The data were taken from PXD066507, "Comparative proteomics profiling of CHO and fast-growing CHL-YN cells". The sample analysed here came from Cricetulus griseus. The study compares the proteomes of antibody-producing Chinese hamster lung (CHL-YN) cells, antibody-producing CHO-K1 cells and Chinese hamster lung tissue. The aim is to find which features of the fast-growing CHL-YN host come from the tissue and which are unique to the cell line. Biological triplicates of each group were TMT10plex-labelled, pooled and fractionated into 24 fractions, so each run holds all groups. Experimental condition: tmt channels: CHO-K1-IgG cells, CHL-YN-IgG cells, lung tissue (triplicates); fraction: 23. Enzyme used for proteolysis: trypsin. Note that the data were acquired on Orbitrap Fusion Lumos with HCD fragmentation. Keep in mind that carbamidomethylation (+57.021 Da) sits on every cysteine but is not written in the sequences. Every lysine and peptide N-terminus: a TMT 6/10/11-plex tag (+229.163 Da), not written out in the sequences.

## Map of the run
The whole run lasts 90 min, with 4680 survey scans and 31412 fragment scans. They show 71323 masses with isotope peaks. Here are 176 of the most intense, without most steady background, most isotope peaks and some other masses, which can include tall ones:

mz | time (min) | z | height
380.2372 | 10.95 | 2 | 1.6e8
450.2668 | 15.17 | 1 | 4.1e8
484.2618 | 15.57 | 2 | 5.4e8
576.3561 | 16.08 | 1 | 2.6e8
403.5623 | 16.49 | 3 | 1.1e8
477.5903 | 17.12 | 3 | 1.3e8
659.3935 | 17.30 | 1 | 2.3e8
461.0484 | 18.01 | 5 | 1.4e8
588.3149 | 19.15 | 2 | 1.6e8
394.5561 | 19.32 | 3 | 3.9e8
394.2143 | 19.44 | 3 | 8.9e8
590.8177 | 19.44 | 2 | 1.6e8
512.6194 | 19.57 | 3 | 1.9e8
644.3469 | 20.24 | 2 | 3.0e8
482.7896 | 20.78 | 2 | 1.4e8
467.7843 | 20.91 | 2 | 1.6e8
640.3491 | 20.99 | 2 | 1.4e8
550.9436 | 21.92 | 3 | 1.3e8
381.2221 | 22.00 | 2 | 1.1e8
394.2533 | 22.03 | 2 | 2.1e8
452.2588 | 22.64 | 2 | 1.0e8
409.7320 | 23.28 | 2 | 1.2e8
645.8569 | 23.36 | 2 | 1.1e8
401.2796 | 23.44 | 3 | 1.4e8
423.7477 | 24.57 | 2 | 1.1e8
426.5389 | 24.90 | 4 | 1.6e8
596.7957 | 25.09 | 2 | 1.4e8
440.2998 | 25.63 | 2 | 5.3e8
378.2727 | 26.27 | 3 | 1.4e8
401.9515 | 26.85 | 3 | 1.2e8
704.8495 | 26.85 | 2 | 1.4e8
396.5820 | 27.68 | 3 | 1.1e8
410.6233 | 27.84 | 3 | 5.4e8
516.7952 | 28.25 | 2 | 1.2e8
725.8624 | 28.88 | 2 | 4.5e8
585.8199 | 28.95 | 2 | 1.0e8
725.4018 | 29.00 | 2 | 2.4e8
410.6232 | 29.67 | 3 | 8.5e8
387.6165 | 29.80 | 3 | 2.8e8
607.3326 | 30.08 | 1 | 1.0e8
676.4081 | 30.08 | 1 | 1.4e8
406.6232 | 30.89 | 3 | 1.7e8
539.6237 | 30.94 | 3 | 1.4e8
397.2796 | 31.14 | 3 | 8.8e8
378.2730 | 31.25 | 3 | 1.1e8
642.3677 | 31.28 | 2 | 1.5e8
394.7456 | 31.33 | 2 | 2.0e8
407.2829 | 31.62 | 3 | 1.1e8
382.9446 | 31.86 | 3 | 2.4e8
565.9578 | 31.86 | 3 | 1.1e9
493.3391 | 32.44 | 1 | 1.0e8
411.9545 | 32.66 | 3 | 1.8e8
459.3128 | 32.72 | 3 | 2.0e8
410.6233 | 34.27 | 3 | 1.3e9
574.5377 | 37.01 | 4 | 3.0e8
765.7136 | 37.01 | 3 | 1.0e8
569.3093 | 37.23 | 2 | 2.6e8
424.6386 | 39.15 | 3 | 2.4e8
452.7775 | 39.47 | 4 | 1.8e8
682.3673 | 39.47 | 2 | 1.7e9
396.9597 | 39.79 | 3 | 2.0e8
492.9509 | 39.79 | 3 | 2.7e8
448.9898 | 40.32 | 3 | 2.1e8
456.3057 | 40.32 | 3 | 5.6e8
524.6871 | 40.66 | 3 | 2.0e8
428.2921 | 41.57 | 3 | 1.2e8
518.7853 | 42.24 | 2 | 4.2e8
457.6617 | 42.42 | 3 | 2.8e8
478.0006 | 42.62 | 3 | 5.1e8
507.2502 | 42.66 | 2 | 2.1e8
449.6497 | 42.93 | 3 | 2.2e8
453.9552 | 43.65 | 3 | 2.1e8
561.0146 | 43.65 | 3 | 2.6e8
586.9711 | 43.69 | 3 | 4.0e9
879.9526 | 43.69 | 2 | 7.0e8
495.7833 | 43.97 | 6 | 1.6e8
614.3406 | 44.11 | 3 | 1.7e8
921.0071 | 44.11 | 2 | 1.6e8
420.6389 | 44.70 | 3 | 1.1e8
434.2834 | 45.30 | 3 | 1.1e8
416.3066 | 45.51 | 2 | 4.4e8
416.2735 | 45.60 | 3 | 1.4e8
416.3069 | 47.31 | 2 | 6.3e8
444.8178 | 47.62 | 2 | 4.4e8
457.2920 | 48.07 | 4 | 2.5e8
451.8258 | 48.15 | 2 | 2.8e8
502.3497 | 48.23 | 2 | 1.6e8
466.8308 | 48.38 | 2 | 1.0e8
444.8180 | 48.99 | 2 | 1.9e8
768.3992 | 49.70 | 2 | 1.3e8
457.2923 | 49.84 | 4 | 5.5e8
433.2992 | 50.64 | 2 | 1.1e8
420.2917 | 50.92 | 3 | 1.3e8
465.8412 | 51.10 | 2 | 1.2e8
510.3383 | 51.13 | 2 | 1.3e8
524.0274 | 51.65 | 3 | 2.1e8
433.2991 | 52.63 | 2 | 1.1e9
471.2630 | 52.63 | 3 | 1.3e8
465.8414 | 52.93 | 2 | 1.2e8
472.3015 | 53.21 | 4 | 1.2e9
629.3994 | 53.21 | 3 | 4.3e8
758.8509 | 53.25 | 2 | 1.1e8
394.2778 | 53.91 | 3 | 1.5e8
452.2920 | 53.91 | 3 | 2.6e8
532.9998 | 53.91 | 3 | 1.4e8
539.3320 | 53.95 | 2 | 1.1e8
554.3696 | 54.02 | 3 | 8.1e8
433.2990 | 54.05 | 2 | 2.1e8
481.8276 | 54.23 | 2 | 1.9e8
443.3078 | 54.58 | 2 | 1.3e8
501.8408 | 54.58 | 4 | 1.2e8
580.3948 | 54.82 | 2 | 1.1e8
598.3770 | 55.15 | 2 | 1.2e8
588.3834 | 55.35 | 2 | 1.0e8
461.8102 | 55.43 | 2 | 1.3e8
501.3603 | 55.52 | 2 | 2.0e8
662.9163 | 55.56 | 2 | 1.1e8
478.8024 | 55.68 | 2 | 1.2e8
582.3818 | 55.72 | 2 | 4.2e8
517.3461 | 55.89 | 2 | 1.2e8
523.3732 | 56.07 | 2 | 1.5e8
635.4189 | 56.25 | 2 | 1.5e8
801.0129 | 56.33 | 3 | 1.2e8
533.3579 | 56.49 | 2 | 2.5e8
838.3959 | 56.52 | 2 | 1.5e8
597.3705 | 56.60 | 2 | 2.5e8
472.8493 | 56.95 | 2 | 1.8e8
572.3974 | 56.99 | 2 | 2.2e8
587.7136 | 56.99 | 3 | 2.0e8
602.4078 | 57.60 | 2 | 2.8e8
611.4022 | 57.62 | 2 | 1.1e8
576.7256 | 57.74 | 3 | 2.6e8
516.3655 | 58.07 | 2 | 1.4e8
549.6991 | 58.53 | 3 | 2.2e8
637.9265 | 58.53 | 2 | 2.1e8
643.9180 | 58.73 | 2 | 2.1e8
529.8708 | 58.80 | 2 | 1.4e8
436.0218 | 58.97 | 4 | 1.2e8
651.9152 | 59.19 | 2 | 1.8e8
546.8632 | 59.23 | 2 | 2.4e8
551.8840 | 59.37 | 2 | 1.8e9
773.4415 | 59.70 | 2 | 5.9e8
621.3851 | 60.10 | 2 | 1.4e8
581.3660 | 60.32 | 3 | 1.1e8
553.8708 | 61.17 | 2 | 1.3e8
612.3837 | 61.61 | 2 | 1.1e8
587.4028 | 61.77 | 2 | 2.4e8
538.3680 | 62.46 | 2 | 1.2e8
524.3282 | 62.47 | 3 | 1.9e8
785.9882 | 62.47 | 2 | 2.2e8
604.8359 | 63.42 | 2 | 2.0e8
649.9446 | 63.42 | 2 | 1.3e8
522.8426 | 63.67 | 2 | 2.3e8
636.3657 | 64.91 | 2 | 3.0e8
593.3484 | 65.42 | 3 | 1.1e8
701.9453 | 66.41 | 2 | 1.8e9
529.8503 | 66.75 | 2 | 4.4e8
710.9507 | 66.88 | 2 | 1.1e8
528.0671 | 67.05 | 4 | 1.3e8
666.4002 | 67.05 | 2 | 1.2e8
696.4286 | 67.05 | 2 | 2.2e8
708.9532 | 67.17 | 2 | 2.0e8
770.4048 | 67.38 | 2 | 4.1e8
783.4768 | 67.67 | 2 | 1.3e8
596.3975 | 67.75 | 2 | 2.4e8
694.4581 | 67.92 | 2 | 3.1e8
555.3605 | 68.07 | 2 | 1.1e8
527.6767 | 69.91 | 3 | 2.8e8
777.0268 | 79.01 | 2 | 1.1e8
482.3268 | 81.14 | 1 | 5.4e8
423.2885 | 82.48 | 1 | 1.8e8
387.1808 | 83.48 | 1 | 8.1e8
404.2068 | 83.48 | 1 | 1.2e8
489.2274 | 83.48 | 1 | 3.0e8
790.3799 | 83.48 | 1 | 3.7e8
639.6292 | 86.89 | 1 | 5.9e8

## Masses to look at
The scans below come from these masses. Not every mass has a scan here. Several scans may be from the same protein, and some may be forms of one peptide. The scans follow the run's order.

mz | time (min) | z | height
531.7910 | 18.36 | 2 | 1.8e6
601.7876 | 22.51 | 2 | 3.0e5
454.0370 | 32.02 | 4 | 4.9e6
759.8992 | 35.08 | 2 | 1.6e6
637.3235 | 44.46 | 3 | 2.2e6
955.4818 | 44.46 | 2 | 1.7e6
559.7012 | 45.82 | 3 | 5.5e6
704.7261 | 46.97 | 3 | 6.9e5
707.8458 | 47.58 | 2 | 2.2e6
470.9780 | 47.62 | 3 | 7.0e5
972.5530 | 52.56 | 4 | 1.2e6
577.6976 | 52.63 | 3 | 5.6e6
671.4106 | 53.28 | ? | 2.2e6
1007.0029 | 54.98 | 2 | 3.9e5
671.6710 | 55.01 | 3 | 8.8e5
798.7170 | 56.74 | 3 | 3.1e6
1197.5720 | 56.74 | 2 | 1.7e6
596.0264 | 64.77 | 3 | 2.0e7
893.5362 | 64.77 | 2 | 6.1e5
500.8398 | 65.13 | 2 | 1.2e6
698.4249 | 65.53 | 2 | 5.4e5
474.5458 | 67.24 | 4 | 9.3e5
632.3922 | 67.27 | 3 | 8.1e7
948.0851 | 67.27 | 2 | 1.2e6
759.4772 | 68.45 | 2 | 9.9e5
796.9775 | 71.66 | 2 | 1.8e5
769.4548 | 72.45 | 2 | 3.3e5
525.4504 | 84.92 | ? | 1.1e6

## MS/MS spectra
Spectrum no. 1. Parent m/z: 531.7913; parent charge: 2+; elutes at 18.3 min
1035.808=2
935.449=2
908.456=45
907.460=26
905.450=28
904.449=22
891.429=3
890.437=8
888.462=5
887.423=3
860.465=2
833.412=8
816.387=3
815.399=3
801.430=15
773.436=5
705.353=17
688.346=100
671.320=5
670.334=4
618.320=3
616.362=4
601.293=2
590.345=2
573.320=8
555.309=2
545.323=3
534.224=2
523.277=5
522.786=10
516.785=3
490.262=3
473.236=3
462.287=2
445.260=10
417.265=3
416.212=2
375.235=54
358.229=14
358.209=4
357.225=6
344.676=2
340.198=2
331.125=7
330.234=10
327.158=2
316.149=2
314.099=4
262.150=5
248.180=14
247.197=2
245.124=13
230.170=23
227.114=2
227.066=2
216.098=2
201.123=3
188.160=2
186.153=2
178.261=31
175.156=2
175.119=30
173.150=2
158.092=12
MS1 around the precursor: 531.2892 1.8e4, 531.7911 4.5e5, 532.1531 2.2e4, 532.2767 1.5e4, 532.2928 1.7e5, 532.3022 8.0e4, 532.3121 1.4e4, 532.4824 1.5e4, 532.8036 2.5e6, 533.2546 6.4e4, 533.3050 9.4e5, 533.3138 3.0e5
Fragment assignments:
  158.09 y1-NH3
  175.12 y1
  201.12 LS internal
  216.10 SQ internal
  230.17 cleaved tag
  245.12 y2-NH3
  262.15 y2
  316.15 DLS internal
  330.23 a1
  331.13 SQD internal
  357.23 y3-H2O
  358.21 y3-NH3
  358.23 b1
  375.24 y3
  417.27 a2
  445.26 b2
  473.24 y4-NH3
  490.26 y4
  522.79 prec-H2O²⁺
  523.28 prec-NH3²⁺
  545.32 a3
  555.31 b3-H2O
  573.32 b3
  601.29 y5-NH3
  618.32 y5
  670.33 b4-H2O
  671.32 b4-NH3
  688.35 b4
  705.35 y6
  773.44 a5
  801.43 b5
  860.47 a6
  888.46 b6
Top candidate: QSQDLSR
Assignment confidence: near certain, 99%

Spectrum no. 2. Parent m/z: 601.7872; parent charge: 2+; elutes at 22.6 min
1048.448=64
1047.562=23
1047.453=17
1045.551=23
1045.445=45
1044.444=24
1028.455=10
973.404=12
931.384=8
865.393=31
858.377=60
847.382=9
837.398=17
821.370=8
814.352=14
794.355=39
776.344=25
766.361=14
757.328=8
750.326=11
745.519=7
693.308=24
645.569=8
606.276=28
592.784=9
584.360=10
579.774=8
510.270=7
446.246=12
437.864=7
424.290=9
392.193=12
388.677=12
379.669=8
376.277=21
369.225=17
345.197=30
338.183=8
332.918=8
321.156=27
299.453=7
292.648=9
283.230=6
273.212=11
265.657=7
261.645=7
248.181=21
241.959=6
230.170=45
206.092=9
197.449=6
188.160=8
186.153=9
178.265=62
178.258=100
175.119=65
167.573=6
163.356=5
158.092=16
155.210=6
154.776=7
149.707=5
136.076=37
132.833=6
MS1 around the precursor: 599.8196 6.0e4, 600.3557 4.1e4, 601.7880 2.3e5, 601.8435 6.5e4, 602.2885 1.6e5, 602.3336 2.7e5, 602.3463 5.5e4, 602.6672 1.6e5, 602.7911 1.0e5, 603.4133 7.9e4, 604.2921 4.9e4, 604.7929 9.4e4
Fragment assignments:
  136.08 imm. Y
  158.09 y1-NH3
  175.12 y1
  230.17 cleaved tag
  321.16 y2-NH3
  338.18 y2
  345.20 b1
  392.19 y3-NH3
  446.25 b2
  510.27 y4
  592.78 prec-H2O²⁺
  606.28 b3
  693.31 b4
  757.33 y6
  766.36 a5
  776.34 b5-H2O
  794.36 b5
  837.40 a6
  847.38 b6-H2O
  858.38 y7
  865.39 b6
  1028.46 b7
Top candidate: DTCSTAYR
Assignment confidence: near certain, 99%

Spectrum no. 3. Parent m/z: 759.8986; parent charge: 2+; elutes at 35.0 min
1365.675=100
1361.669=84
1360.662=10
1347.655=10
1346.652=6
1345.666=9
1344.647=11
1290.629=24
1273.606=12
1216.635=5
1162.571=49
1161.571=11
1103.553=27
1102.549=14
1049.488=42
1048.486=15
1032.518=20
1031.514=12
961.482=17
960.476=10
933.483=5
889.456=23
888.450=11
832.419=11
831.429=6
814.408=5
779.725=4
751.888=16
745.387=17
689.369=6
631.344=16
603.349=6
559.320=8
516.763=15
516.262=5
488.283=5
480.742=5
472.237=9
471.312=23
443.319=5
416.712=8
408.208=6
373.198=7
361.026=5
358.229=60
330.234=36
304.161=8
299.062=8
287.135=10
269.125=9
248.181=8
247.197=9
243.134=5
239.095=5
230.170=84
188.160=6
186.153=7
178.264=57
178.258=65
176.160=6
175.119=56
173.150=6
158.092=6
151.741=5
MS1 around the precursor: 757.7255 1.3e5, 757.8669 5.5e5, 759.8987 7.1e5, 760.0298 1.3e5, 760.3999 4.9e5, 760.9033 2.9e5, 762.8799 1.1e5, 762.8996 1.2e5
Fragment assignments:
  158.09 y1-NH3
  175.12 y1
  230.17 cleaved tag
  287.14 y2-NH3
  304.16 y2
  330.23 a1
  358.23 b1
  443.32 a2
  471.31 b2
  488.28 y4
  559.32 y5
  603.35 a3
  631.34 b3
  745.39 b5
  814.41 b6-H2O
  831.43 y8
  832.42 b6
  888.45 y9
  960.48 b7
  1031.51 b8
  1048.49 y10
  1102.55 b9
  1161.57 y11
Top candidate: QLCGGSQAAIER
Assignment confidence: near certain, 99%

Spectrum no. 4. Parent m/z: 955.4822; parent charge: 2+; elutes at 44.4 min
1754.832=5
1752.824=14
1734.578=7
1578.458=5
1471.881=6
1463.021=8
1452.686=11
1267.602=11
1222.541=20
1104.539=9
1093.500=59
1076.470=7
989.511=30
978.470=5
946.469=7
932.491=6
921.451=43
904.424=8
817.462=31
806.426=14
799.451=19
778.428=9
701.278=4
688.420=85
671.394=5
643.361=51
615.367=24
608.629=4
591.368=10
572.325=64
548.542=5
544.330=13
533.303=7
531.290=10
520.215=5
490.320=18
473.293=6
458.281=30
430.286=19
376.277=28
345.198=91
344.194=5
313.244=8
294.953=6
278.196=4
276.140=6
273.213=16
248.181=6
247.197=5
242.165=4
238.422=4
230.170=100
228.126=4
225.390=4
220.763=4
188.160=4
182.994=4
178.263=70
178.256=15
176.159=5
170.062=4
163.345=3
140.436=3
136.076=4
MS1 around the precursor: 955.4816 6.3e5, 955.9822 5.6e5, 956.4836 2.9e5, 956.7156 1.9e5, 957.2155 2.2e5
Fragment assignments:
  136.08 imm. Y
  230.17 cleaved tag
  345.20 b1
  376.28 y1
  430.29 a2
  458.28 b2
  473.29 y2-NH3
  490.32 y2
  544.33 a3
  572.33 b3
  591.37 y3
  615.37 a4
  643.36 b4
  671.39 y4-NH3
  688.42 y4
  778.43 a5
  799.45 y5-H2O
  806.43 b5
  817.46 y5
  904.42 b6-NH3
  921.45 b6
  932.49 y6
  946.47 prec-H2O²⁺
  978.47 b7
  989.51 y7
  1076.47 b8-NH3
  1093.50 b8
  1104.54 y8
  1222.54 b9
  1267.60 y9
  1452.69 y11
Top candidate: DINAYN[Deamidated]GDEPTNK
Assignment confidence: near certain, 99%

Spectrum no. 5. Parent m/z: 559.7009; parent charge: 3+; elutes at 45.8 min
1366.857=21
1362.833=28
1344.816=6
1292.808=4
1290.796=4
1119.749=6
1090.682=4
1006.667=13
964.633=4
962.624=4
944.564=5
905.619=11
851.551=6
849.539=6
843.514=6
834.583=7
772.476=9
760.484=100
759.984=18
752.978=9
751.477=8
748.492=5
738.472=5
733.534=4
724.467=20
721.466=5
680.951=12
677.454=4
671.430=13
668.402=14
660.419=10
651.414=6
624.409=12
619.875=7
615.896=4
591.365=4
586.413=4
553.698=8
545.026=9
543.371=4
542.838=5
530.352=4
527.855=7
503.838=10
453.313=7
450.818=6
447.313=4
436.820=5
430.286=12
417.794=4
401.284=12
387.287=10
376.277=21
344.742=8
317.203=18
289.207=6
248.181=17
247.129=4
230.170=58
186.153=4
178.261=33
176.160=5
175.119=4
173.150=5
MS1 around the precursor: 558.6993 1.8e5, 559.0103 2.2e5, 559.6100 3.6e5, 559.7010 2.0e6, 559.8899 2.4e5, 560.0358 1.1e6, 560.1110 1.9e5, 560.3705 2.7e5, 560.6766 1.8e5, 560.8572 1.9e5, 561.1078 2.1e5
Fragment assignments:
  230.17 cleaved tag
  289.21 a1
  317.20 b1
  376.28 y1
  417.79 y3²⁺
  430.29 b2
  453.31 y4²⁺
  503.84 y5²⁺
  530.35 a3
  553.70 prec-H2O³⁺
  615.90 y7-NH3²⁺
  624.41 y7²⁺
  651.41 b8²⁺
  671.43 b4
  680.95 y8²⁺
  733.53 y2
  772.48 b5
  834.58 y3
  843.51 b6
  905.62 y4
  944.56 b7
  1006.67 y5
  1119.75 y6
Top candidate: SLQLTATKK
Assignment confidence: near certain, 99%

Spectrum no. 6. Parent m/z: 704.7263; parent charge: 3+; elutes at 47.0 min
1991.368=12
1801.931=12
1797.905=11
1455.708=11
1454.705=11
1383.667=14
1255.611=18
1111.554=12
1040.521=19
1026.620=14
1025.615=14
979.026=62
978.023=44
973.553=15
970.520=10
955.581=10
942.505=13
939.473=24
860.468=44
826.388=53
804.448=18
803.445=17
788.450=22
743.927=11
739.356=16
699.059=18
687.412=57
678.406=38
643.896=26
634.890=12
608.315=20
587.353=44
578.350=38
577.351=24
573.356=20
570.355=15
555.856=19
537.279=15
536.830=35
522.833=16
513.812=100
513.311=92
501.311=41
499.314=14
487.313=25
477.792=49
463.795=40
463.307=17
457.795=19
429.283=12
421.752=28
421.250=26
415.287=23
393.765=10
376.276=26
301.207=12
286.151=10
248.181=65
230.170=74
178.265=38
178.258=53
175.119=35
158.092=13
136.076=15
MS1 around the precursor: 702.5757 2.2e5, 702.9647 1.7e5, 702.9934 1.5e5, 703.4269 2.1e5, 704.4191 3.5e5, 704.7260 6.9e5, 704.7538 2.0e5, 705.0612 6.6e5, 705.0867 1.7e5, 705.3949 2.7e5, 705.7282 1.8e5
Fragment assignments:
  136.08 imm. Y
  158.09 y1-NH3
  175.12 y1
  230.17 cleaved tag
  286.15 y3-NH3
  301.21 b1
  393.77 b4²⁺
  429.28 b5²⁺
  457.80 b6²⁺
  501.31 b7²⁺
  536.83 b8²⁺
  537.28 y5
  578.35 b9-H2O²⁺
  587.35 b9²⁺
  608.32 y6
  634.89 b10-H2O²⁺
  643.90 b10²⁺
  678.41 b11-H2O²⁺
  687.41 b11²⁺
  739.36 y7
  743.93 b12-H2O²⁺
  788.45 b13²⁺
  826.39 y8
  939.47 y9
  1040.52 y10
  1111.55 y11
  1255.61 y13
  1383.67 y15
  1454.71 y16
  1455.71 y16+i
Top candidate: AKAGAGSATLSMAYAGAR
Assignment confidence: near certain, 99%

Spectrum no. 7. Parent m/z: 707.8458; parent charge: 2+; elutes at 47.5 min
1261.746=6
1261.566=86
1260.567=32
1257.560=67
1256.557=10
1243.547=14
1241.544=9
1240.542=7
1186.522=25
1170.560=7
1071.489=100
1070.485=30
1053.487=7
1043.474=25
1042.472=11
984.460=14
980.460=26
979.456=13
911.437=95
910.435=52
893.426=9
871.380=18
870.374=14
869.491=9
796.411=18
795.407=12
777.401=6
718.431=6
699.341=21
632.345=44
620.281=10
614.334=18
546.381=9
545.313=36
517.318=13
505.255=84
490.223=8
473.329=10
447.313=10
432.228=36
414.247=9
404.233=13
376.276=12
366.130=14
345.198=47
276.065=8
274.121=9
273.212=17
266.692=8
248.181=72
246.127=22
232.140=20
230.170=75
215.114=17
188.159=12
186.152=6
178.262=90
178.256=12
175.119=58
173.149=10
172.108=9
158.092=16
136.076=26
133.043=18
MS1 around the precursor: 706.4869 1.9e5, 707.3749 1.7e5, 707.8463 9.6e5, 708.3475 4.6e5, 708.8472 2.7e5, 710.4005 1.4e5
Fragment assignments:
  133.04 imm. C(cam)
  136.08 imm. Y
  158.09 y1-NH3
  175.12 y1
  215.11 y2-NH3
  230.17 cleaved tag
  232.14 y2
  345.20 b1
  366.13 SYD internal
  404.23 a2
  432.23 b2
  505.26 y4
  517.32 a3
  545.31 b3
  614.33 b4-H2O
  620.28 y5
  632.35 b4
  777.40 b5-H2O
  795.41 b5
  870.37 y7
  910.44 b6
Top candidate: N[Deamidated]SLSYDCIGR
Assignment confidence: near certain, 99%

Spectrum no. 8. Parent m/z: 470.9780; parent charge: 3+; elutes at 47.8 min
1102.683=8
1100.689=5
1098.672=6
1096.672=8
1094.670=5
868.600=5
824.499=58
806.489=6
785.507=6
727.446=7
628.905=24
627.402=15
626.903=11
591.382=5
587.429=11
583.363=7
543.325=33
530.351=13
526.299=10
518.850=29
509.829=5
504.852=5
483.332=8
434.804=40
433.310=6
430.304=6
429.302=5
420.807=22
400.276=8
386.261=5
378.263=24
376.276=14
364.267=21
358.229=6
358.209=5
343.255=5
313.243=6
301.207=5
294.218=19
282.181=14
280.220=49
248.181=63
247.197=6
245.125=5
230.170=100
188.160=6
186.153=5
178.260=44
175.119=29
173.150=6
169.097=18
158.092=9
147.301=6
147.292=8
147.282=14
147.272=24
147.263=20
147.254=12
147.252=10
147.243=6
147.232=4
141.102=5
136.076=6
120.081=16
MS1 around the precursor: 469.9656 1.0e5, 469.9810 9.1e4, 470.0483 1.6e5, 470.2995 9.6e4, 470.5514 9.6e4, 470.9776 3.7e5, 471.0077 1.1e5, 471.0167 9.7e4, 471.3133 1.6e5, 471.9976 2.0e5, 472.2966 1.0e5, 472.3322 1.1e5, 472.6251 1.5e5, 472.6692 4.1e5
Fragment assignments:
  158.09 y1-NH3
  175.12 y1
  230.17 cleaved tag
  245.13 y2-NH3
  282.18 PAL internal
  294.22 b1²⁺
  358.21 y3-NH3
  378.26 b3²⁺
  434.80 b4²⁺
  483.33 b5²⁺
  518.85 b6²⁺
  526.30 y5-NH3
  543.33 y5
  587.43 b1
  727.45 y7
  806.49 y8-H2O
  824.50 y8
  868.60 b4
Top candidate: KPALPALSR
Assignment confidence: near certain, 99%

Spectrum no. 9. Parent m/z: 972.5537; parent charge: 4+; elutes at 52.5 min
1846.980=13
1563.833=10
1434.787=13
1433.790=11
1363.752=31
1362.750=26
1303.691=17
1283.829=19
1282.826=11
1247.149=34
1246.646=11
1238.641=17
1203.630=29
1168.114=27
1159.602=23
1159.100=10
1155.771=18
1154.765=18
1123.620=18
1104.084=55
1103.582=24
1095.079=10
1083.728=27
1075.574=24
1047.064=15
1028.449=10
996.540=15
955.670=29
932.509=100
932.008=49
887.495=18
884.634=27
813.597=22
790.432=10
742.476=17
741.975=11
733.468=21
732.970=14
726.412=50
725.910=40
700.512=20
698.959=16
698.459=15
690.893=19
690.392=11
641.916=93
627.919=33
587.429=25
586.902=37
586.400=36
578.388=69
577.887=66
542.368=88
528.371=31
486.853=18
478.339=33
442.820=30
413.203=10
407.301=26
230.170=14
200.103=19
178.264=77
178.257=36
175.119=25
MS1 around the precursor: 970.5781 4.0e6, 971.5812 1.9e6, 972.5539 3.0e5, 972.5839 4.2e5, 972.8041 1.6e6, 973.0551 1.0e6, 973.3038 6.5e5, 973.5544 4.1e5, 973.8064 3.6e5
Fragment assignments:
  175.12 y1
  200.10 AQ internal
  230.17 cleaved tag
  407.30 b3²⁺
  413.20 PSVE internal
  442.82 b4²⁺
  478.34 b5²⁺
  542.37 b6²⁺
  577.89 b7²⁺
  578.39 b7²⁺+i
  587.43 b1
  641.92 b8²⁺
  690.39 y13²⁺
  690.89 y13²⁺+i
  698.46 b9²⁺
  698.96 b9²⁺+i
  700.51 b2
  725.91 y14²⁺
  726.41 y14²⁺+i
  732.97 b10-H2O²⁺
  733.47 b10-NH3²⁺
  741.98 b10²⁺
  742.48 b10²⁺+i
  813.60 b3
  884.63 b4
  887.50 y8
  932.01 y18²⁺
  932.51 y18²⁺+i
  955.67 b5
  1083.73 b6
  1095.08 y22-NH3²⁺
  1103.58 y22²⁺
  1104.08 y22²⁺+i
  1123.62 y10-NH3
  1154.77 b7
  1155.77 b7+i
  1159.10 y23-NH3²⁺
  1159.60 y23-NH3²⁺+i
  1246.65 y25²⁺
  1282.83 b8
  1362.75 y13-NH3
  1363.75 y13-NH3+i
  1433.79 y14-NH3
  1434.79 y14-NH3+i
Top candidate: KILAAQAQLSAQGGTQPSVEAPAAPRPTATQLTR
Assignment confidence: near certain, 99%

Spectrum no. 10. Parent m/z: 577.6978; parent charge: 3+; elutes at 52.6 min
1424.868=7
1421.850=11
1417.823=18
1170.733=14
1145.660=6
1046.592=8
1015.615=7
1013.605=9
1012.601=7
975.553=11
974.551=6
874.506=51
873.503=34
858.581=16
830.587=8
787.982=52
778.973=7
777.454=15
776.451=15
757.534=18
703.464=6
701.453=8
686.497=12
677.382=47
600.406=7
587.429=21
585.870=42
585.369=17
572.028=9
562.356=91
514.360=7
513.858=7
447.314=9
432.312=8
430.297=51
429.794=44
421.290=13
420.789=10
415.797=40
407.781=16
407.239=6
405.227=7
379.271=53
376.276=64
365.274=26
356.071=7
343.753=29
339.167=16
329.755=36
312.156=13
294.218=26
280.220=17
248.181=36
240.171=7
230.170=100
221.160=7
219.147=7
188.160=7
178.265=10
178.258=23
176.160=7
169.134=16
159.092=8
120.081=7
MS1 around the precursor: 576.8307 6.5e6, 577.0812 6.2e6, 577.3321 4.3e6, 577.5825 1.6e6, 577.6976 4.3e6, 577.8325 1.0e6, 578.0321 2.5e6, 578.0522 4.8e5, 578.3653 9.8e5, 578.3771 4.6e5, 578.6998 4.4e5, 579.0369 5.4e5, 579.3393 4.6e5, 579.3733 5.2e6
Fragment assignments:
  159.09 imm. W
  230.17 cleaved tag
  294.22 b1²⁺
  312.16 PVD internal
  343.75 b2²⁺
  376.28 y1
  379.27 b3²⁺
  420.79 b4-H2O²⁺
  429.79 b4²⁺
  562.36 y2
  572.03 prec-NH3³⁺
  585.37 b7²⁺
  587.43 b1
  677.38 y3
  686.50 b2
  757.53 b3
  776.45 y4
  777.45 y4+i
  830.59 a4
  858.58 b4
  873.50 y5
  974.55 y6
Top candidate: KVATPVDWK
Assignment confidence: near certain, 99%

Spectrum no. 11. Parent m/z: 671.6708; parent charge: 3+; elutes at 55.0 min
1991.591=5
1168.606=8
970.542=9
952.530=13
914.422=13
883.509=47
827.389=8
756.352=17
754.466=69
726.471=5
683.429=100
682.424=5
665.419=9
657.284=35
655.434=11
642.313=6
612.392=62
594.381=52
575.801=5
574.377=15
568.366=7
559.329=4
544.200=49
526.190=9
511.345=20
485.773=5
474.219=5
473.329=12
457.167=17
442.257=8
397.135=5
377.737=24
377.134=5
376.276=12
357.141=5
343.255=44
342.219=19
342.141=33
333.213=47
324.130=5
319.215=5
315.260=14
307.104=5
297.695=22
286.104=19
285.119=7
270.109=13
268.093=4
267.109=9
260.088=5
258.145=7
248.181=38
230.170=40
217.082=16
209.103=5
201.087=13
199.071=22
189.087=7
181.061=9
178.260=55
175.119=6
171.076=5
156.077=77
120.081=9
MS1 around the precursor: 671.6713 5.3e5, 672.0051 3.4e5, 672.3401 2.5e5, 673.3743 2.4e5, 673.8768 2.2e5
Fragment assignments:
  156.08 y1
  189.09 ES-CO internal
  199.07 ES-H2O internal
  201.09 AE internal
  217.08 ES internal
  230.17 cleaved tag
  258.15 SAV internal
  260.09 SN[Deamidated]G internal
  267.11 y2-H2O
  285.12 y2
  315.26 a1
  324.13 y3-H2O
  342.14 y3
  343.26 b1
  457.17 y4
  511.35 b3
  526.19 y5-H2O
  544.20 y5
  594.38 b4-H2O
  612.39 b4
  655.43 a5
  657.28 y6
  665.42 b5-H2O
  683.43 b5
  726.47 a6
  754.47 b6
  756.35 y7
  827.39 y8
  883.51 b7
  914.42 y9
  952.53 b8-H2O
  970.54 b8
  1168.61 b10-H2O
Top candidate: LPATAAESESAVISN[Deamidated]GEH
Assignment confidence: near certain, 99%

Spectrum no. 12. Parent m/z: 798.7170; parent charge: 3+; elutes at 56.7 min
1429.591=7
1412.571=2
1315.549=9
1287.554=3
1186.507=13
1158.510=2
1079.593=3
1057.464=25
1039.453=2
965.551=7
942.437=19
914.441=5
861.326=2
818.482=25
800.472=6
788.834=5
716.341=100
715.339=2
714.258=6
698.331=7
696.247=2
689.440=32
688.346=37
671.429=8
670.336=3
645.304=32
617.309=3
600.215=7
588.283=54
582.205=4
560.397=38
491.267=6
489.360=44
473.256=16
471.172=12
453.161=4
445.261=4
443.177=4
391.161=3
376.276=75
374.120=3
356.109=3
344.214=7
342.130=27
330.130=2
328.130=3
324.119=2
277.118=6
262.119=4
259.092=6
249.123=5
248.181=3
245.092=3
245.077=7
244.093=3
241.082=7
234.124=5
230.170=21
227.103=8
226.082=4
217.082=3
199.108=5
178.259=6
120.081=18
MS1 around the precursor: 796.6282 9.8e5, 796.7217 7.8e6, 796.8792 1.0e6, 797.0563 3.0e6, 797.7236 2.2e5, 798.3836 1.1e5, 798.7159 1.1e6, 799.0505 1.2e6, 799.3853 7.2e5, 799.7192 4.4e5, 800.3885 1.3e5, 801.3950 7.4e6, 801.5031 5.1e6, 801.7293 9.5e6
Fragment assignments:
  120.08 imm. F
  199.11 PE-CO internal
  217.08 EN[Deamidated]-CO internal
  226.08 EN-H2O internal
  227.10 PE internal
  230.17 cleaved tag
  234.12 NF-CO internal
  241.08 EE-H2O internal
  244.09 EN internal
  245.08 EN[Deamidated] internal
  249.12 FE-CO internal
  259.09 EE internal
  262.12 NF internal
  277.12 FE internal
  324.12 PED-H2O internal
  330.13 EEA internal
  342.13 PED internal
  344.21 b1
  356.11 EDE-H2O internal
  374.12 EDE internal
  376.28 y1
  391.16 ENF internal
  445.26 a2
  471.17 PEDE internal
  473.26 b2
  489.36 y2
  560.40 y3
  588.28 b3
  600.22 PEDEE internal
  617.31 a4
  645.30 b4
  671.43 y4-H2O
  688.35 a5
  689.44 y4
  698.33 b5-H2O
  714.26 PEDEEN internal
  716.34 b5
  800.47 y5-H2O
  818.48 y5
  914.44 a7
  942.44 b7
  965.55 y6
  1039.45 b8-H2O
  1057.46 b8
  1079.59 y7
  1158.51 a9
  1186.51 b9
  1287.55 a10
  1315.55 b10
  1412.57 b11-NH3
  1429.59 b11
Top candidate: NEN[Deamidated]GAPEDEENFEEAIK
Assignment confidence: near certain, 99%

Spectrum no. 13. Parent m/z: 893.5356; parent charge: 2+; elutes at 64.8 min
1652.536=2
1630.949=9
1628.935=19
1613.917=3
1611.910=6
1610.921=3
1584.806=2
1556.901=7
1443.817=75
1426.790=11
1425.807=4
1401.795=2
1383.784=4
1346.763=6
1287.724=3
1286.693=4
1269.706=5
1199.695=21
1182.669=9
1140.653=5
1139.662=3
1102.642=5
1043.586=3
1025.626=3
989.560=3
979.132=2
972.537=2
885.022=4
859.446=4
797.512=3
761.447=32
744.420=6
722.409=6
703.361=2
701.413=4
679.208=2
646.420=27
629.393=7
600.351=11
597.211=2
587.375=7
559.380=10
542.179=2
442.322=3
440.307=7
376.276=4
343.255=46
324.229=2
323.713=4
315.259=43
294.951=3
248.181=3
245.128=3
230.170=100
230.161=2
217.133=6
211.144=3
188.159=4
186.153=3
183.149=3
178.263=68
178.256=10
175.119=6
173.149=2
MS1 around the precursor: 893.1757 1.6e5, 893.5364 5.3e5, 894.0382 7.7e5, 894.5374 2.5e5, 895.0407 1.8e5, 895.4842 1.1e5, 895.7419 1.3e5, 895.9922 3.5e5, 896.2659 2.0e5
Fragment assignments:
  175.12 y1
  183.15 PI-CO internal
  211.14 PI internal
  217.13 PF-CO internal
  230.17 cleaved tag
  245.13 PF internal
  315.26 a1
  324.23 PII internal
  343.26 b1
  440.31 b2
  559.38 a3
  587.38 b3
  600.35 y8²⁺
  629.39 y3-NH3
  646.42 y3
  722.41 y10²⁺
  744.42 y4-NH3
  761.45 y4
  797.51 b5
  859.45 y5-NH3
  885.02 prec-NH3²⁺
  972.54 y6-NH3
  989.56 y6
  1025.63 b7
  1102.64 y7
  1140.65 b8
  1182.67 y8-NH3
  1199.70 y8
  1346.76 y9
  1425.81 y10-H2O
  1426.79 y10-NH3
  1443.82 y10
Top candidate: LPFPIIDDKNR
Assignment confidence: near certain, 99%

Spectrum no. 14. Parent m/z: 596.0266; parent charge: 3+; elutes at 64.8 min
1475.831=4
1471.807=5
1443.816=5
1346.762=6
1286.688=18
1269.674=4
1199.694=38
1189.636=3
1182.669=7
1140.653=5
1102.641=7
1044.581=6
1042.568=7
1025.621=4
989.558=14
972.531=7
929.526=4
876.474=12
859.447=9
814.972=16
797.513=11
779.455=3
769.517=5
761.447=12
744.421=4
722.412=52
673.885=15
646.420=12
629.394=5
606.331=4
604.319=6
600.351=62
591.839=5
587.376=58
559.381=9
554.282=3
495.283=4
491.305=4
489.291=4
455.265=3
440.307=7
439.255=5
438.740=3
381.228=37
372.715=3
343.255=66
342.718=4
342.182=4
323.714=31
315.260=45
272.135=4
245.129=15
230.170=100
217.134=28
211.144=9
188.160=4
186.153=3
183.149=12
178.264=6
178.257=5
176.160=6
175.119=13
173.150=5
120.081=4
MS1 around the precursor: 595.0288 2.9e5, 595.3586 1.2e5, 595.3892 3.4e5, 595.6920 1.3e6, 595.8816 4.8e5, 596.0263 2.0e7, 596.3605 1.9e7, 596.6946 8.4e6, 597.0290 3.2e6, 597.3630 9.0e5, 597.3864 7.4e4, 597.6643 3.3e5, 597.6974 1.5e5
The same neutral mass as scan 13, in a different charge state and at about the same time. Recurring here: scan 13's y4, y6, y7, y8, y8²⁺, y9, y10 and y10²⁺.
Fragment assignments:
  120.08 imm. F
  175.12 y1
  183.15 PI-CO internal
  211.14 PI internal
  217.13 PF-CO internal
  230.17 cleaved tag
  245.13 PF internal
  272.14 y2-NH3
  315.26 a1
  323.71 y3²⁺
  342.18 PFP internal
  343.26 b1
  372.72 y4-NH3²⁺
  381.23 y4²⁺
  438.74 y5²⁺
  439.26 PIID internal
  440.31 b2
  455.27 PFPI internal
  495.28 y6²⁺
  554.28 PIIDD internal
  559.38 a3
  587.38 b3
  591.84 y8-NH3²⁺
  600.35 y8²⁺
  629.39 y3-NH3
  646.42 y3
  673.89 y9²⁺
  722.41 y10²⁺
  744.42 y4-NH3
  761.45 y4
  769.52 a5
  797.51 b5
  859.45 y5-NH3
  876.47 y5
  972.53 y6-NH3
  989.56 y6
  1025.62 b7
  1102.64 y7
  1140.65 b8
  1182.67 y8-NH3
  1199.69 y8
  1346.76 y9
  1443.82 y10
Top candidate: LPFPIIDDKNR
Assignment confidence: near certain, 99%

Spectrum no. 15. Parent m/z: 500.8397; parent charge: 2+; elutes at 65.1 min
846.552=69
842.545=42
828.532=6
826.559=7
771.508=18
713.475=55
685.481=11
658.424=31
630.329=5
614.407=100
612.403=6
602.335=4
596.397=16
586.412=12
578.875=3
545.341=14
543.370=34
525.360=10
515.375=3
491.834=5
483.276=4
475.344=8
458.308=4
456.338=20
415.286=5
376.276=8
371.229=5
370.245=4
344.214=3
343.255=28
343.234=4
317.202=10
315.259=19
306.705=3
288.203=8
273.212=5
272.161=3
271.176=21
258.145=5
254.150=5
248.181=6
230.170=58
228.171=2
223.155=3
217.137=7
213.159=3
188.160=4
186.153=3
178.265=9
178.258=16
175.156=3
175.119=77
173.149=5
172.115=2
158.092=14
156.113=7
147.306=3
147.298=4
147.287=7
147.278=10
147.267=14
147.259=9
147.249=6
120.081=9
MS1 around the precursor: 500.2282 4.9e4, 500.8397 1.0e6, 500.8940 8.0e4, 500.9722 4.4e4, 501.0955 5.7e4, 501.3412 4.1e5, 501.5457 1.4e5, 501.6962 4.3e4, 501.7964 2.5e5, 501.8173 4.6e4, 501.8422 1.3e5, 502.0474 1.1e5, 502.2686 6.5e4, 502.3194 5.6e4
Fragment assignments:
  158.09 y1-NH3
  175.12 y1
  213.16 VL internal
  230.17 cleaved tag
  254.15 LSA-H2O internal
  258.15 SAV internal
  271.18 y2-NH3
  272.16 LSA internal
  288.20 y2
  315.26 a1
  343.26 b1
  370.25 y3-NH3
  371.23 LSAV internal
  456.34 b2
  458.31 y4
  491.83 prec-H2O²⁺
  515.38 a3
  525.36 b3-H2O
  543.37 b3
  545.34 y5
  586.41 a4
  596.40 b4-H2O
  614.41 b4
  658.42 y6
  685.48 a5
  713.48 b5
  826.56 b6
Top candidate: LLSAVLR
Assignment confidence: near certain, 98%

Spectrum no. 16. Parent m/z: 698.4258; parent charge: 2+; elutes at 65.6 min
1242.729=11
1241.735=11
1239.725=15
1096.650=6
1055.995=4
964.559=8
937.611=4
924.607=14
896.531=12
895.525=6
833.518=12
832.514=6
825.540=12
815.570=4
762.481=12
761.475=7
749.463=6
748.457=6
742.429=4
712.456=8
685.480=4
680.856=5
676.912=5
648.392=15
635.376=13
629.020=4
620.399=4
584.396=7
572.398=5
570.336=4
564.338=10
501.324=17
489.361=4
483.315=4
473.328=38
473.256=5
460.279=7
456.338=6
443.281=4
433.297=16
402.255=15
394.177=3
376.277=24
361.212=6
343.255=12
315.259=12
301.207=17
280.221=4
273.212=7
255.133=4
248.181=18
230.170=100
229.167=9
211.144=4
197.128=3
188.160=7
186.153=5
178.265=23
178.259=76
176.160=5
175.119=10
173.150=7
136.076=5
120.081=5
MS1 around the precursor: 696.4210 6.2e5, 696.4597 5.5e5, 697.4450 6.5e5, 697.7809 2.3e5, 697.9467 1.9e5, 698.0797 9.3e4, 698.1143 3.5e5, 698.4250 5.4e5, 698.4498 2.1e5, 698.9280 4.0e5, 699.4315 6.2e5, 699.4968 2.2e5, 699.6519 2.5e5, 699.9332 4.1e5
Fragment assignments:
  120.08 imm. F
  230.17 cleaved tag
  273.21 a1
  301.21 b1
  376.28 y1
  402.26 b2
  433.30 y2
  473.33 a3
  483.32 b3-H2O
  501.32 b3
  564.34 y3
  620.40 a4
  635.38 y4
  648.39 b4
  748.46 y5
  761.48 b5
  832.51 b6
  895.53 y6
Top candidate: ATVFLAMGK
Assignment confidence: near certain, 99%

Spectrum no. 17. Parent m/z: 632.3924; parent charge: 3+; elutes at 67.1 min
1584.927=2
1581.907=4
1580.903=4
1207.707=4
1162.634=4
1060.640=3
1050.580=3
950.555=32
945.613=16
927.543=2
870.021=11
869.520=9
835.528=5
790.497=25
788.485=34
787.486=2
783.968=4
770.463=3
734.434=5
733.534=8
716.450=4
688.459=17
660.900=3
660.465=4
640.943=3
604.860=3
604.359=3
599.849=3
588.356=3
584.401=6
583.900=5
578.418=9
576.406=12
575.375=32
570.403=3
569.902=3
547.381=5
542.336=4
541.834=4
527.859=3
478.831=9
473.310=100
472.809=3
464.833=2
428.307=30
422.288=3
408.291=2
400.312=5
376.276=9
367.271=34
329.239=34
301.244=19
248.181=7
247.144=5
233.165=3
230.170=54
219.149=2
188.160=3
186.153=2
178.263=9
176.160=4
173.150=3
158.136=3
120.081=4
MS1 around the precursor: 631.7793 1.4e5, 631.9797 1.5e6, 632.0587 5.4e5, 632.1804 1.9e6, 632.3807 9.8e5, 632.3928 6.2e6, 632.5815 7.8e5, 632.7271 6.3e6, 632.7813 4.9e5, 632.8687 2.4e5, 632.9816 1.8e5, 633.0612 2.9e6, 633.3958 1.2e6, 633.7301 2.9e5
Fragment assignments:
  120.08 imm. F
  219.15 VF-CO internal
  230.17 cleaved tag
  247.14 VF internal
  301.24 a1
  329.24 b1
  367.27 y2²⁺
  376.28 y1
  400.31 a2
  428.31 b2
  473.31 y4²⁺
  547.38 a3
  575.38 b3
  604.36 y6²⁺
  604.86 y6²⁺+i
  660.47 a4
  660.90 y7²⁺
  688.46 b4
  733.53 y2
  734.43 y8²⁺
  783.97 y9²⁺
  835.53 b5
  945.61 y4
  950.56 b6
  1060.64 y5
  1162.63 b8
  1207.71 y6
Top candidate: VVFIFDPDKK
Assignment confidence: near certain, 99%

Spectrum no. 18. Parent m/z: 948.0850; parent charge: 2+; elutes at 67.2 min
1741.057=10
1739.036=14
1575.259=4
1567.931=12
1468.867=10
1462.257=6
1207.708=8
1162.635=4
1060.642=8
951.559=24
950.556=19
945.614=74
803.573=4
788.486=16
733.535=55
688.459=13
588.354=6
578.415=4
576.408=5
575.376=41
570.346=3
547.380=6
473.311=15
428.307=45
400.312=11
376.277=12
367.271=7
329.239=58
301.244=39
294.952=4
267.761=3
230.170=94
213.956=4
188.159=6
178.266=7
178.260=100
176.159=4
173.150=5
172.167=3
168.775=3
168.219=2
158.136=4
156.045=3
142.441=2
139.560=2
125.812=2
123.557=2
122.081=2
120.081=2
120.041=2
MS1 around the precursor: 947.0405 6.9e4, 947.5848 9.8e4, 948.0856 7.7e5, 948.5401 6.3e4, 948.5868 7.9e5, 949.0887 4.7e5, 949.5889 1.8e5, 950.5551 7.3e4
The same neutral mass as scan 17, in a different charge state and at about the same time. The peaks in common include scan 17's b4, b6, b8, y1, y2, y4, y5 and y6.
Fragment assignments:
  120.08 imm. F
  230.17 cleaved tag
  301.24 a1
  329.24 b1
  376.28 y1
  400.31 a2
  428.31 b2
  547.38 a3
  570.35 PDK internal
  575.38 b3
  688.46 b4
  733.54 y2
  945.61 y4
  950.56 b6
  1060.64 y5
  1162.64 b8
  1207.71 y6
Top candidate: VVFIFDPDKK
Assignment confidence: near certain, 99%

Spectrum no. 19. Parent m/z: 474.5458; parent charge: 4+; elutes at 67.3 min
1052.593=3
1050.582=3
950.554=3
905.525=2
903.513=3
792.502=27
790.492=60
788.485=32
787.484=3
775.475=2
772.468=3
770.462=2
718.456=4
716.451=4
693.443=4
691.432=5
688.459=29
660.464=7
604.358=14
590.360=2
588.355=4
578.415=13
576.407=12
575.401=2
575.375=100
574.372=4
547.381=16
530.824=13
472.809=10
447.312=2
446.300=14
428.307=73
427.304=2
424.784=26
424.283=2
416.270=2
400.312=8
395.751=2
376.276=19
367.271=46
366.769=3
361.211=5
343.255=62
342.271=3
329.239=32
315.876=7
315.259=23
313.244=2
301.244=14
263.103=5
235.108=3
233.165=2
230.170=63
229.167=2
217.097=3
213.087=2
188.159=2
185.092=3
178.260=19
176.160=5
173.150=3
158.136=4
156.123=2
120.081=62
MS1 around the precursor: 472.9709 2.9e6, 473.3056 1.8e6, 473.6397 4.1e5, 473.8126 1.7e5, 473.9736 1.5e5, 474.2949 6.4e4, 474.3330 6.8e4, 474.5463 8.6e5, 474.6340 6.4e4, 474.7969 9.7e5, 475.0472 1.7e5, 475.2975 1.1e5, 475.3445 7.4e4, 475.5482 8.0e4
The same neutral mass as scan 17, at another charge and at about the same time. Recurring here: scan 17's b1, b2, b3, b4, b6, y1, y2²⁺ and y6²⁺.
Fragment assignments:
  120.08 imm. F
  185.09 DP-CO internal
  213.09 DP internal
  230.17 cleaved tag
  235.11 FD-CO internal
  263.10 FD internal
  301.24 a1
  315.88 y4³⁺
  329.24 b1
  367.27 y2²⁺
  376.28 y1
  400.31 a2
  416.27 y3-NH3²⁺
  424.78 y3²⁺
  428.31 b2
  530.82 y5²⁺
  547.38 a3
  575.38 b3
  604.36 y6²⁺
  660.46 a4
  688.46 b4
  950.55 b6
Top candidate: VVFIFDPDKK
Assignment confidence: near certain, 99%

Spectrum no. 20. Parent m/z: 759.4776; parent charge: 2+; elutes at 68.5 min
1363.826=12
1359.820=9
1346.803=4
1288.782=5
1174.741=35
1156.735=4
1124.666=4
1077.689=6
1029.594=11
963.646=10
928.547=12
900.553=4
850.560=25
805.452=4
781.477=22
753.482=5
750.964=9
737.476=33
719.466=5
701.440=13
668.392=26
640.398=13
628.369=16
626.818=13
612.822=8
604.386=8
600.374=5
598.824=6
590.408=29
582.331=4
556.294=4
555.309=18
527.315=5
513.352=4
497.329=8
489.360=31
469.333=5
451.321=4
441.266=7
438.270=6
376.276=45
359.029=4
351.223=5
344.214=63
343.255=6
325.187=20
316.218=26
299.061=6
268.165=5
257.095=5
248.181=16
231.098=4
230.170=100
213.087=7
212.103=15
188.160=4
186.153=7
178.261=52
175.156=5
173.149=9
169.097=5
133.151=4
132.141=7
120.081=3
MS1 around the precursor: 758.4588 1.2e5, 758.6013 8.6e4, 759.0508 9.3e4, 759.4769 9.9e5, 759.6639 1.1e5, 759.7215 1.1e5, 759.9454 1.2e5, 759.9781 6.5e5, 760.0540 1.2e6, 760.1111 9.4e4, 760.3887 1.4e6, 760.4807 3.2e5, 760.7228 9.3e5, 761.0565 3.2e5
Fragment assignments:
  120.08 imm. F
  212.10 PN internal
  230.17 cleaved tag
  316.22 a1
  325.19 PNL internal
  344.21 b1
  376.28 y1
  438.27 PNLL internal
  441.27 b2
  489.36 y2
  527.32 a3
  555.31 b3
  590.41 y3
  640.40 a4
  668.39 b4
  719.47 y4-H2O
  737.48 y4
  750.96 prec-NH3²⁺
  753.48 a5
  781.48 b5
  850.56 y5
  900.55 a6
  928.55 b6
  963.65 y6
  1029.59 b7
  1077.69 y7
  1124.67 b8-H2O
  1156.74 y8-H2O
  1174.74 y8
Top candidate: NPNLLFTLK
Assignment confidence: near certain, 99%

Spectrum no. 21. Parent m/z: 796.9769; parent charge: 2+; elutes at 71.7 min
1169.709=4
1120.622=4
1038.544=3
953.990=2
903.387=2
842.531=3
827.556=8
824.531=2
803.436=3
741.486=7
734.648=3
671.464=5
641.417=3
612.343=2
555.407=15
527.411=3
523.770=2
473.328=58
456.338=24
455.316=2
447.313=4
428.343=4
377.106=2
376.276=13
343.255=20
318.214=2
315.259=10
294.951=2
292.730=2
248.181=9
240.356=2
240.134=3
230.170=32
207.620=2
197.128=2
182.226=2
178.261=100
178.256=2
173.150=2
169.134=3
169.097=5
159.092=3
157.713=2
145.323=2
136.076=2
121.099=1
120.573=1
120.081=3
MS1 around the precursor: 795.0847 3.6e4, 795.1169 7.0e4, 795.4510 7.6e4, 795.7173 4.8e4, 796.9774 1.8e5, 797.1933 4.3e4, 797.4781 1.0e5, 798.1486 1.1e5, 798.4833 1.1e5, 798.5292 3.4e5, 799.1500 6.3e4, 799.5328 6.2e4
Fragment assignments:
  136.08 imm. Y
  159.09 imm. W
  230.17 cleaved tag
  315.26 a1
  343.26 b1
  376.28 y1
  428.34 a2
  455.32 y2-H2O
  456.34 b2
  473.33 y2
  527.41 a3
  555.41 b3
  741.49 b4
  824.53 b5-H2O
  842.53 b5
  1038.54 y6
  1120.62 b7
Top candidate: LLVWTYDPK
Assignment confidence: near certain, 99%

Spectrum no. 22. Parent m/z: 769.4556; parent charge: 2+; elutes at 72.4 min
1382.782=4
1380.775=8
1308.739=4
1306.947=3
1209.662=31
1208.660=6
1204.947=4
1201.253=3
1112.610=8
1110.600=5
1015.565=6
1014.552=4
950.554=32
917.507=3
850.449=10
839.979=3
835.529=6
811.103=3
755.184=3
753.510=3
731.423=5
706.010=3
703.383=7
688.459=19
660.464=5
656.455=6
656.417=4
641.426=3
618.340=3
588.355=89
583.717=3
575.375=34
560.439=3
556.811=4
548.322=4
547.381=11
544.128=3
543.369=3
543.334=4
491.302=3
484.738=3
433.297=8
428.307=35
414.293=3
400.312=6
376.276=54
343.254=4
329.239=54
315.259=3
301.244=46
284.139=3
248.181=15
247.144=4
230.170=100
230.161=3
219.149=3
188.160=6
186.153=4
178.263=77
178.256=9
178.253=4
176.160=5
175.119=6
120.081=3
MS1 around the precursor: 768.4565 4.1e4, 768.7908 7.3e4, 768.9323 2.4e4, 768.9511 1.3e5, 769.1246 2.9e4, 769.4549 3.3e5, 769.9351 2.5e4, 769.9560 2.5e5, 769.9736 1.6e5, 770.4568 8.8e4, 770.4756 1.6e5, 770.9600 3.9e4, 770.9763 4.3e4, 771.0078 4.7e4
Compared with scan 19, the neutral mass is about 357.26 Da lighter. Shared peaks include scan 19's b1, b2, b3, b4, b6 and y1.
Fragment assignments:
  120.08 imm. F
  219.15 VF-CO internal
  230.17 cleaved tag
  247.14 VF internal
  301.24 a1
  329.24 b1
  376.28 y1
  400.31 a2
  428.31 b2
  491.30 y2
  547.38 a3
  575.38 b3
  588.36 y3
  660.46 a4
  688.46 b4
  703.38 y4
  835.53 b5
  850.45 y5
  950.55 b6
  1110.60 y7
  1209.66 y8
Top candidate: VVFIFDPDK
Assignment confidence: near certain, 99%

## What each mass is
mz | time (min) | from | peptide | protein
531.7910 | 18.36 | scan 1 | QSQDLSR | Mtfr1l
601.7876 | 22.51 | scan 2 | DTCSTAYR | Exoc4
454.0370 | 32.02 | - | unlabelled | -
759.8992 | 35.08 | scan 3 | QLCGGSQAAIER | RAN binding protein 9 (A0A8C2M4L4)
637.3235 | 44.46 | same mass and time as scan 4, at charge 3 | DINAYN[Deamidated]GDEPTNK | Prdx6
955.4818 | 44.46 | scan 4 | DINAYN[Deamidated]GDEPTNK | Prdx6
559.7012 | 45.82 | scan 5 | SLQLTATKK | Prdx6
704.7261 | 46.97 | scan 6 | AKAGAGSATLSMAYAGAR | Malate dehydrogenase (A0A061I397)
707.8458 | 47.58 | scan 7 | N[Deamidated]SLSYDCIGR | HMGCS1
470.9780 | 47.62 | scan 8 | KPALPALSR | Mtfr1l
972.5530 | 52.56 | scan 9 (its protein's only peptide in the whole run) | KILAAQAQLSAQGGTQPSVEAPAAPRPTATQLTR | Slc25a22 (rests on one peptide)
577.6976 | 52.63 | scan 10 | KVATPVDWK | Prdx6
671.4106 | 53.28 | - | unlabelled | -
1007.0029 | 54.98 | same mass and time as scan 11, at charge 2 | LPATAAESESAVISN[Deamidated]GEH | HMGCS1
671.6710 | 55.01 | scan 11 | LPATAAESESAVISN[Deamidated]GEH | HMGCS1
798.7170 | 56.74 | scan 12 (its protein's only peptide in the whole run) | NEN[Deamidated]GAPEDEENFEEAIK | Dynein light intermediate chain (G3H656) (rests on one peptide)
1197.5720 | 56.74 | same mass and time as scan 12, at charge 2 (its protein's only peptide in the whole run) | NEN[Deamidated]GAPEDEENFEEAIK | Dynein light intermediate chain (G3H656) (rests on one peptide)
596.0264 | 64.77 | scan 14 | LPFPIIDDKNR | Prdx6
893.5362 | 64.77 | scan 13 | LPFPIIDDKNR | Prdx6
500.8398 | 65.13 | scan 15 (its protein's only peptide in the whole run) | LLSAVLR | Xpo4 (rests on one peptide)
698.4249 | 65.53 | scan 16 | ATVFLAMGK | Dnajc3
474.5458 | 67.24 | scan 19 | VVFIFDPDKK | Prdx6
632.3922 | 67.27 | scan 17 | VVFIFDPDKK | Prdx6
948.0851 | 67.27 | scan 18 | VVFIFDPDKK | Prdx6
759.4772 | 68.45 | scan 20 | NPNLLFTLK | RAN binding protein 9 (A0A8C2M4L4)
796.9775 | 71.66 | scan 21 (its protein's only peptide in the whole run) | LLVWTYDPK | Tubgcp3 (rests on one peptide)
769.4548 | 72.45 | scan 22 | VVFIFDPDK | Prdx6
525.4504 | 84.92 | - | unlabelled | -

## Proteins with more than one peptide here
- Scans 1 and 8: 2 peptides of Mitochondrial fission regulator (Mtfr1l, G3I6A4). These scans cover residues 116-124 and 251-257 of its 289 residues.
- Scans 3 and 20: 2 peptides of RAN binding protein 9 (A0A8C2M4L4). These scans cover residues 432-440 and 602-613 of its 723 residues.
- Scans 4, 5, 10, 13, 14, 17, 18, 19 and 22: 6 peptides of Peroxiredoxin-6 (Prdx6, A0A8C2LBB3). These scans cover residues 85-108, 133-142 and 166-182 of its 224 residues.
- Scans 7 and 11: 2 peptides of Hydroxymethylglutaryl-CoA synthase, cytoplasmic (HMGCS1, P13704). These scans cover residues 80-89 and 503-520 of its 520 residues.